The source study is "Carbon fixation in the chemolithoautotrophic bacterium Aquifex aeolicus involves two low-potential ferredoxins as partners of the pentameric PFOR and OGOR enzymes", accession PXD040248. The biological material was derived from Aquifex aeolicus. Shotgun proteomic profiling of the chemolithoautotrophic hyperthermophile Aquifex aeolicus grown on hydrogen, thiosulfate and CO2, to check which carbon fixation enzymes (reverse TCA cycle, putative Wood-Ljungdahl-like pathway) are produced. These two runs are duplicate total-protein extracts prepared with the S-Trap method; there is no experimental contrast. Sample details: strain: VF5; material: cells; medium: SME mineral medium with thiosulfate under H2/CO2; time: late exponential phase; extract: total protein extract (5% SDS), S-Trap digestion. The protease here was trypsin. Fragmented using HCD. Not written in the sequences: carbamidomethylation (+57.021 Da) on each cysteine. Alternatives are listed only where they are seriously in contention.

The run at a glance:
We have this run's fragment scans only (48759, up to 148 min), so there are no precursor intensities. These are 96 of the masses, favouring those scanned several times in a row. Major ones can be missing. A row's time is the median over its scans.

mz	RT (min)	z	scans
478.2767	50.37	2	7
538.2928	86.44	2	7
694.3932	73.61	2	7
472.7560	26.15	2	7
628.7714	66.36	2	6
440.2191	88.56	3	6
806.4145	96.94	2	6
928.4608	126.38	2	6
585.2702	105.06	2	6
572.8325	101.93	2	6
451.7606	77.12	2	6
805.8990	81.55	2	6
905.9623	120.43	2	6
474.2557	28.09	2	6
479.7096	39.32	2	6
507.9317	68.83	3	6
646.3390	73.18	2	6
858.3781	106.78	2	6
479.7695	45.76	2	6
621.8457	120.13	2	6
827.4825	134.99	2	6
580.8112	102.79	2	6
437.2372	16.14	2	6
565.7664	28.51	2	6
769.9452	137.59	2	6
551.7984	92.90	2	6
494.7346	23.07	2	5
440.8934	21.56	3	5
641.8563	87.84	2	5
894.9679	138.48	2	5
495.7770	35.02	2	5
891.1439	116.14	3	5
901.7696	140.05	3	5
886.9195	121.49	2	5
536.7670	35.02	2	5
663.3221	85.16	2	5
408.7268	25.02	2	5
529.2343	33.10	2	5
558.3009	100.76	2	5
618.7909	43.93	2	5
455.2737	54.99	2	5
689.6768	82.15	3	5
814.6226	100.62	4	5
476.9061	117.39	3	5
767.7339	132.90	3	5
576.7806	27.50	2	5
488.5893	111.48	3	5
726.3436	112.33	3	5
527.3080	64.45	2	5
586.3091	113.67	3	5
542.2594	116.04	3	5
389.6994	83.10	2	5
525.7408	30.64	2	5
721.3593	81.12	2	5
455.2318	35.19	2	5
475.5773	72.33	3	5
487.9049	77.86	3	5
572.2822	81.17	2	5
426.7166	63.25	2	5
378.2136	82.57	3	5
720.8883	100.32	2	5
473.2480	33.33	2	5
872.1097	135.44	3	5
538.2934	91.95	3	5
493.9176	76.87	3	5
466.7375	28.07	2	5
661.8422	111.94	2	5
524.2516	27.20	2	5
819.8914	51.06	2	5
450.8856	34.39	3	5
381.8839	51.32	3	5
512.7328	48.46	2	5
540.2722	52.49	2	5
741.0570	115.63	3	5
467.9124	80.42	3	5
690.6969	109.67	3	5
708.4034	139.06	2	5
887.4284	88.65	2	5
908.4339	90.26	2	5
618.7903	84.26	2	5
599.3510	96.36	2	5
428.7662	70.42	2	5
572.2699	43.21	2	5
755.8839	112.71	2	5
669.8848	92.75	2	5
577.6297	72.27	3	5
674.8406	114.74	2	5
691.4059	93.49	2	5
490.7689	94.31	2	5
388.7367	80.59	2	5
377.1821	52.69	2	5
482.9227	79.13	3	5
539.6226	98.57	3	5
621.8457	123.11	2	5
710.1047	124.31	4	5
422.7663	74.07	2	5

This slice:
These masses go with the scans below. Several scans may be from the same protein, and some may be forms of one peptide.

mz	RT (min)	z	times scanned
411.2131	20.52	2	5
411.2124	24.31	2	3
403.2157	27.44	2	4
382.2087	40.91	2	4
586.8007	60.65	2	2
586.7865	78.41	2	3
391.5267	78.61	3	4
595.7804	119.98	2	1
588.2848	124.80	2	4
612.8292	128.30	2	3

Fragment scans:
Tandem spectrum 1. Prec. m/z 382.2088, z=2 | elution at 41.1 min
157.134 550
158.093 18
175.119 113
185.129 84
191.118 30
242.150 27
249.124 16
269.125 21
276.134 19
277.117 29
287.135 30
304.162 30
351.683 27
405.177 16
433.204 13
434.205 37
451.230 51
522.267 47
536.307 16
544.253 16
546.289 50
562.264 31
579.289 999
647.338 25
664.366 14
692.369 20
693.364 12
Marked peaks: 175.119 y1 +R, 304.162 y2 +E, 451.230 y3 +F, 522.267 y4 +A, 579.289 y5 +G, 692.369 y6 +I, 185.129 b2 +AI, 242.150 b3 +G, 158.093 y1-NH3, 287.135 y2-NH3, 434.205 y3-NH3, 562.264 y5-NH3, 157.134 a2, 249.124 int(FE-CO), 276.134 int(GAF), 277.117 int(FE), 405.177 int(GAFE)
Proposed peptides:
1. AIGAFER [99%]
From: Cytochrome c peroxidase (cpx, O66533)

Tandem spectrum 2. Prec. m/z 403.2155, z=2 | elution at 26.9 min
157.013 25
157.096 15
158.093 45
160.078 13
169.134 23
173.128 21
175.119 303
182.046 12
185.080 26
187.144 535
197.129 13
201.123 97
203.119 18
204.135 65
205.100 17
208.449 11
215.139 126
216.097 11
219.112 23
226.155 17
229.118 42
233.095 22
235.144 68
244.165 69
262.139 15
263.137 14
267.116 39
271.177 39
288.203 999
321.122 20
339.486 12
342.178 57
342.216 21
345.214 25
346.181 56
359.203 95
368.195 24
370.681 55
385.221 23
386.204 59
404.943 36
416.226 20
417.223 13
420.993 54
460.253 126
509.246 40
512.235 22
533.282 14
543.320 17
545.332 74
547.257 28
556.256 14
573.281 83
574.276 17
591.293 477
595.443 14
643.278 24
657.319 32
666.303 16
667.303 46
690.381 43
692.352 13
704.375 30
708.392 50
Marked peaks: 175.119 y1 +R, 359.203 y3 +PS, 460.253 y4 +T, 591.293 y5 +M, 704.375 y6 +L, 215.139 b2 +TL, 346.181 b3 +M, 158.093 y1-NH3, 342.178 y3-NH3, 573.281 y5-H2O, 197.129 b2-H2O, 187.144 a2, 205.100 int(MT-CO), 233.095 int(MT)
Proposed peptides:
1. TLMTPSR [99%]
From: Cytochrome c peroxidase (cpx, O66533)

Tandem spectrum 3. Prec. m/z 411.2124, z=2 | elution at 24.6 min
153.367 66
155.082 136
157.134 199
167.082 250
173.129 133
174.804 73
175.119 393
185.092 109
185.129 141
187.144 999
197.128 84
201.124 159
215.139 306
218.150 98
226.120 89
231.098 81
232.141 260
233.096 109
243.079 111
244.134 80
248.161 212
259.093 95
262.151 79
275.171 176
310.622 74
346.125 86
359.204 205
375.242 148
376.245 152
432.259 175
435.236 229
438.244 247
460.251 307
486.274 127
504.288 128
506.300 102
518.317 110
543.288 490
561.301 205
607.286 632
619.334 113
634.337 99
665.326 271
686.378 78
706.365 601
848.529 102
Against scan 2, this peptide measures about 15.99 Da heavier. Recurring here: that scan's b2, y1, y3 and y4. Moved by the same mass: that scan's y5 to 607.286.
Marked peaks: 175.119 y1 +R, 262.151 y2 +S, 359.204 y3 +P, 460.251 y4 +T, 607.286 y5 +M(ox), 215.139 b2 +TL, 543.288 y5-CH4SO, 197.128 b2-H2O, 187.144 a2
Proposed peptides:
1. TLM(ox)TPSR [99%]
From: Cytochrome c peroxidase (cpx, O66533)

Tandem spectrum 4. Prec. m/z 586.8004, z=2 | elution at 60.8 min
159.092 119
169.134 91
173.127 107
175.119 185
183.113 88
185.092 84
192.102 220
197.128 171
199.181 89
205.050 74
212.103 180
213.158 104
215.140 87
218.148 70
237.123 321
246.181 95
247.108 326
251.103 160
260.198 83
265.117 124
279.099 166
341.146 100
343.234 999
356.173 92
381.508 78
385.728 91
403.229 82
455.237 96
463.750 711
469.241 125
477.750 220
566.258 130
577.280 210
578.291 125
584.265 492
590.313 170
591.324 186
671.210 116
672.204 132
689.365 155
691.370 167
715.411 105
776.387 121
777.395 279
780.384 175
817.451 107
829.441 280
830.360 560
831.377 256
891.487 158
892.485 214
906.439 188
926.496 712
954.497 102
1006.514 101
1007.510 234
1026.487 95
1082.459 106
Marked peaks: 246.181 y2 +VK, 343.234 y3 +P, 829.441 y7, 926.496 y8 +P, 463.750 y8++, 247.108 b2 +(fo)-AF, 830.360 b7, 1026.487 b9 +PV, 455.237 y8-NH3++, 578.291 prec-NH3++, 341.146 int(PNE), 469.241 int(PNEK), 584.265 int(PNEKD)
Proposed peptides:
1. (fo)-AFPNEKDPVK [75%]
From: Cytochrome c peroxidase (cpx, O66533), if the peptide is right

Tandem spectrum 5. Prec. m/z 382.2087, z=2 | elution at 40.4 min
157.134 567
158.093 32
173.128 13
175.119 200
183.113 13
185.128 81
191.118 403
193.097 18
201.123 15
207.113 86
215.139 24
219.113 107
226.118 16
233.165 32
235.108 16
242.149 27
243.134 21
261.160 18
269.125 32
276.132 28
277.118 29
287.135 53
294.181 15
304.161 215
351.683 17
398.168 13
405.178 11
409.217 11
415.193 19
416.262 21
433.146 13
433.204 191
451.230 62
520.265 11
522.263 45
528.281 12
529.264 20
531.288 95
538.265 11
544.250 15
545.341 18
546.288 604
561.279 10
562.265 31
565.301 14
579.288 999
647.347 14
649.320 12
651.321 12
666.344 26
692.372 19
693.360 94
The same precursor as scan 1. Shared peaks include that scan's b2, b3, y1, y2, y3, y4, y5 and y6.
Marked peaks: 175.119 y1 +R, 304.161 y2 +E, 451.230 y3 +F, 522.263 y4 +A, 579.288 y5 +G, 692.372 y6 +I, 185.128 b2 +AI, 242.149 b3 +G, 158.093 y1-NH3, 287.135 y2-NH3, 561.279 y5-H2O, 562.265 y5-NH3, 157.134 a2, 191.118 int(AF-CO), 219.113 int(AF), 276.132 int(GAF), 277.118 int(FE), 405.178 int(GAFE)
Proposed peptides:
1. AIGAFER [99%]
From: Cytochrome c peroxidase (cpx, O66533)

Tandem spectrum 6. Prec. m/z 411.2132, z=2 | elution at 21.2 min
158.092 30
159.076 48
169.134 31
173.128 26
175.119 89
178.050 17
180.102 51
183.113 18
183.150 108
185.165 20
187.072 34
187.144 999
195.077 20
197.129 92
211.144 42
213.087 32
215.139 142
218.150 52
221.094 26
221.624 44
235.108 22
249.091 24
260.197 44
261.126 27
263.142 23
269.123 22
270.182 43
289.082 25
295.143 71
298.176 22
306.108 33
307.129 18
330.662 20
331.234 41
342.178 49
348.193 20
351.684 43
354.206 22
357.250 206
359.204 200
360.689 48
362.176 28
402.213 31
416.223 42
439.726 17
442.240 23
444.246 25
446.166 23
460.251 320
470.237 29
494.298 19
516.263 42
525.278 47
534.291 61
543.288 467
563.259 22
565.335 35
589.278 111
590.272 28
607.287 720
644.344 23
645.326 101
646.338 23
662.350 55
Same precursor as scan 3, but 3 min earlier. Recurring here: scan 3's b2, y1, y3, y4 and y5.
Marked peaks: 175.119 y1 +R, 359.204 y3 +PS, 460.251 y4 +T, 607.287 y5 +M(ox), 360.689 y6++ +L, 215.139 b2 +TL, 362.176 b3 +M(ox), 158.092 y1-NH3, 342.178 y3-NH3, 442.240 y4-H2O, 221.624 y4-H2O++, 543.288 y5-CH4SO, 589.278 y5-H2O, 295.143 y5-H2O++, 351.684 y6-H2O++, 197.129 b2-H2O, 298.176 b3-CH4SO, 187.144 a2, 221.094 int(M(ox)T-CO), 249.091 int(M(ox)T), 261.126 int(LM(ox))
Proposed peptides:
1. TLM(ox)TPSR [99%]
From: Cytochrome c peroxidase (cpx, O66533)

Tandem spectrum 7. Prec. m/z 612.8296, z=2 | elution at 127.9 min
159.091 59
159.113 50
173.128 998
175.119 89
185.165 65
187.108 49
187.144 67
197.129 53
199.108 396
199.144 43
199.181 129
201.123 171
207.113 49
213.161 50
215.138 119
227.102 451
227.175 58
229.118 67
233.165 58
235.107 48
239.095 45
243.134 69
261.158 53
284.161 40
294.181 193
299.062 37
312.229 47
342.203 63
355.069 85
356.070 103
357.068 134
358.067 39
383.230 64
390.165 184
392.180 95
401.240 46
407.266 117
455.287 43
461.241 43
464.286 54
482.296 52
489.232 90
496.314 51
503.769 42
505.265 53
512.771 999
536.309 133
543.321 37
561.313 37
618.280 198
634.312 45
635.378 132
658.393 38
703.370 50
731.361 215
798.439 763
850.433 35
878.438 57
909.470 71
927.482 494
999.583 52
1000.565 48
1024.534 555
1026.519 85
Marked peaks: 294.181 y2 +FK, 407.266 y3 +L, 536.309 y4 +E, 635.378 y5 +V, 798.439 y6 +Y, 927.482 y7 +E, 1024.534 y8 +P, 512.771 y8++, 201.123 b2 +SI, 909.470 y7-H2O, 503.769 y8-H2O++, 173.128 a2, 199.108 int(PE-CO), 215.138 int(EL-CO), 227.102 int(PE), 229.118 int(VE), 233.165 int(LF-CO), 243.134 int(EL), 261.158 int(LF), 342.203 int(VEL), 390.165 int(PEY), 392.180 int(EYV), 489.232 int(PEYV), 505.265 int(YVEL), 618.280 int(PEYVE), 731.361 int(PEYVEL)
Proposed peptides:
1. SIPEYVELFK [99%]
From: Cytochrome c peroxidase (cpx, O66533)

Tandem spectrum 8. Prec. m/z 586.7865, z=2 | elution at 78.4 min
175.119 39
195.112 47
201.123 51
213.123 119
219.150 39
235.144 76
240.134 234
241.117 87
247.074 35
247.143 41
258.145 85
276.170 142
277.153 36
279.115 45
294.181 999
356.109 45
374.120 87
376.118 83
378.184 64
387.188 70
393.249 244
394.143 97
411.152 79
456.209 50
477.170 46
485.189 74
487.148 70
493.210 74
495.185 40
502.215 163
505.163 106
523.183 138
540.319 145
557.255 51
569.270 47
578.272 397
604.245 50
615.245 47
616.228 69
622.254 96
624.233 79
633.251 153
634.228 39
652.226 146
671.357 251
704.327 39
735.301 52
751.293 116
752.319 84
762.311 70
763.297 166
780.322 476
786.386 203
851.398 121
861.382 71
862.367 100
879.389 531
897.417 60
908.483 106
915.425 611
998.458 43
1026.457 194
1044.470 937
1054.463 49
Marked peaks: 294.181 y2 +FK, 393.249 y3 +V, 540.319 y4 +F, 671.357 y5 +M, 786.386 y6 +D, 915.425 y7 +E, 1044.470 y8 +E, 258.145 b2 +KE, 387.188 b3 +E, 502.215 b4 +D, 633.251 b5 +M, 780.322 b6 +F, 879.389 b7 +V, 1026.457 b8 +F, 276.170 y2-H2O, 277.153 y2-NH3, 897.417 y7-H2O, 240.134 b2-H2O, 241.117 b2-NH3, 485.189 b4-NH3, 615.245 b5-H2O, 616.228 b5-NH3, 762.311 b6-H2O, 763.297 b6-NH3, 861.382 b7-H2O, 862.367 b7-NH3, 851.398 a7, 998.458 a8, 578.272 prec-NH3++, 219.150 int(FV-CO), 247.074 int(DM), 247.143 int(FV), 279.115 int(MF), 356.109 int(EED-H2O), 374.120 int(EED), 376.118 int(EDM), 378.184 int(MFV), 394.143 int(DMF), 493.210 int(DMFV), 505.163 int(EEDM), 523.183 int(EDMF)
Proposed peptides:
1. KEEDMFVFK [99%]
From: Cytochrome c peroxidase (cpx, O66533)

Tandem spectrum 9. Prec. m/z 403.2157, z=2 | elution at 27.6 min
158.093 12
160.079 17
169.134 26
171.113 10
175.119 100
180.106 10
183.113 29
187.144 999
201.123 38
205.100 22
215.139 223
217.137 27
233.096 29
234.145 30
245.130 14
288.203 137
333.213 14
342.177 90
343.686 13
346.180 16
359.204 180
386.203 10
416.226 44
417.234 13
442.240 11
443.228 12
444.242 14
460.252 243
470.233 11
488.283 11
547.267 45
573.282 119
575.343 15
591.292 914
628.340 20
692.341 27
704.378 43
Same precursor as scan 2. The peaks in common include that scan's b2, b3, y1, y3, y4, y5 and y6.
Marked peaks: 175.119 y1 +R, 359.204 y3 +PS, 460.252 y4 +T, 591.292 y5 +M, 704.378 y6 +L, 215.139 b2 +TL, 346.180 b3 +M, 158.093 y1-NH3, 342.177 y3-NH3, 442.240 y4-H2O, 443.228 y4-NH3, 573.282 y5-H2O, 343.686 y6-H2O++, 187.144 a2, 205.100 int(MT-CO), 217.137 int(LM-CO), 233.096 int(MT), 245.130 int(LM)
Proposed peptides:
1. TLMTPSR [99%]
From: Cytochrome c peroxidase (cpx, O66533)

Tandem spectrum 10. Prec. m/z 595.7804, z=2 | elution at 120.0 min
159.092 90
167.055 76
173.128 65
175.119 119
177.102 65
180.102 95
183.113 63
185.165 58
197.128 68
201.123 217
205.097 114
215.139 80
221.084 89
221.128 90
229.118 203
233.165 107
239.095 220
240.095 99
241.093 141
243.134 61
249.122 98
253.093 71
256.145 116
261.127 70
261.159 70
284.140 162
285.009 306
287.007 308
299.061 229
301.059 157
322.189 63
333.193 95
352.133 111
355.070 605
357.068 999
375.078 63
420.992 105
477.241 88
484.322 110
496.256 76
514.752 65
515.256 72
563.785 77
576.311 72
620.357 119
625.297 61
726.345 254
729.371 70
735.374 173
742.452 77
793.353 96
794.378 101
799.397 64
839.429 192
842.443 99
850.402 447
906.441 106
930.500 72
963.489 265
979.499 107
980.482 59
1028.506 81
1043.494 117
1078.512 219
Marked peaks: 333.193 y2 +WK, 496.256 y3 +Y, 625.297 y4 +E, 726.345 y5 +T, 839.429 y6 +I, 1043.494 y8 +GM(ox), 205.097 b2 +FG, 352.133 b3 +M(ox), 177.102 a2, 563.785 prec-CH4SO++, 159.092 imm W
Proposed peptides:
1. FGM(ox)ITEYWK [90%]
From: Cytochrome c peroxidase (cpx, O66533)
Apparently also in the isolation window: LDIDDNALFR (2+), giving 175.119 y1, 229.118 b2, 322.189 y2, 735.374 y6, 850.402 y7, 963.489 y8, 1078.512 y9

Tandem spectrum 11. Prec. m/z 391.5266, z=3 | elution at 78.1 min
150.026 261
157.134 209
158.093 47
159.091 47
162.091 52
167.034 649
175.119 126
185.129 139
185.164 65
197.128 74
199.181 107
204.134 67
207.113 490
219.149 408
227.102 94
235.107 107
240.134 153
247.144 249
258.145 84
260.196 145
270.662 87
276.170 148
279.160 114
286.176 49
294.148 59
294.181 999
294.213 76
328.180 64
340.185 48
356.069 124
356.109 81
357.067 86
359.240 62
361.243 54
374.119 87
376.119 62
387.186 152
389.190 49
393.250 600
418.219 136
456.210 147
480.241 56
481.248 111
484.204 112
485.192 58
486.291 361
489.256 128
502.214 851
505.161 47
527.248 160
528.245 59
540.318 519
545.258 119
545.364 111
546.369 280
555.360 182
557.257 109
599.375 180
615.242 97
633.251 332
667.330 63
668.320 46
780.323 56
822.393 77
Same neutral mass as scan 8, in a different charge state and at about the same time. Recurring here: scan 8's b2, b3, b4, b5, b6, y2, y3 and y4.
Marked peaks: 294.181 y2 +FK, 393.250 y3 +V, 197.128 y3++, 540.318 y4 +F, 270.662 y4++, 258.145 b2 +KE, 387.186 b3 +E, 502.214 b4 +D, 633.251 b5 +M, 780.323 b6 +F, 276.170 y2-H2O, 240.134 b2-H2O, 484.204 b4-H2O, 485.192 b4-NH3, 615.242 b5-H2O, 356.109 int(EED-H2O), 374.119 int(EED), 376.119 int(EDM), 505.161 int(EEDM)
Proposed peptides:
1. KEEDMFVFK [99%]
From: Cytochrome c peroxidase (cpx, O66533)

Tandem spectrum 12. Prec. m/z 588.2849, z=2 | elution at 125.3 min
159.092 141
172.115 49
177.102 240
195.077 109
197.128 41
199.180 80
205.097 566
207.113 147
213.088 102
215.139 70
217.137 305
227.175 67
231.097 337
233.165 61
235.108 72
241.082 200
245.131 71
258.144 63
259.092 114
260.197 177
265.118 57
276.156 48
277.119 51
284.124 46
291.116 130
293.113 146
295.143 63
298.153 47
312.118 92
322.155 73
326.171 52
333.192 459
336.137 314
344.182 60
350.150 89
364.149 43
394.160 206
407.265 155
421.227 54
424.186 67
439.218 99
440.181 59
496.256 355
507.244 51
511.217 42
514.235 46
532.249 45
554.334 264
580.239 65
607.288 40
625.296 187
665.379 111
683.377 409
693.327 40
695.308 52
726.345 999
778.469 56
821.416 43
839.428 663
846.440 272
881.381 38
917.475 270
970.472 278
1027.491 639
Marked peaks: 333.192 y2 +WK, 496.256 y3 +Y, 625.296 y4 +E, 726.345 y5 +T, 839.428 y6 +I, 970.472 y7 +M, 1027.491 y8 +G, 205.097 b2 +FG, 336.137 b3 +M, 607.288 y4-H2O, 821.416 y6-H2O, 177.102 a2, 197.128 int(IT-H2O), 213.088 int(TE-H2O), 215.139 int(IT), 217.137 int(MI-CO), 231.097 int(TE), 245.131 int(MI), 265.118 int(EY-CO), 293.113 int(EY), 322.155 int(YW-CO), 326.171 int(ITE-H2O), 344.182 int(ITE), 350.150 int(YW), 394.160 int(TEY), 507.244 int(ITEY), 580.239 int(TEYW), 159.092 imm W
Proposed peptides:
1. FGMITEYWK via the M+1 peak [99%]
From: Cytochrome c peroxidase (cpx, O66533)

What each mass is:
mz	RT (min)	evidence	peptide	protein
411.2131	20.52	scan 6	TLM(ox)TPSR	cpx
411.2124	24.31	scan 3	TLM(ox)TPSR	cpx
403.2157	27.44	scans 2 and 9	TLMTPSR	cpx
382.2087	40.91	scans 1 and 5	AIGAFER	cpx
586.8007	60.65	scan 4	(fo)-AFPNEKDPVK (uncertain)	cpx, if the peptide is right
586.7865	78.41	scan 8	KEEDMFVFK	cpx
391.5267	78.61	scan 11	KEEDMFVFK	cpx
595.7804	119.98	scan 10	FGM(ox)ITEYWK	cpx
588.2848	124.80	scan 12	FGMITEYWK via the M+1 peak	cpx
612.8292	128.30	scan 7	SIPEYVELFK	cpx

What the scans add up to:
- Scans 1, 2, 3, 5, 6, 7, 8, 9, 10, 11 and 12: 5 peptides of Cytochrome c peroxidase (cpx, O66533). These scans cover residues 150-159, 177-190, 235-243 and 268-276 of its 355 residues. Scan 4 may belong here too.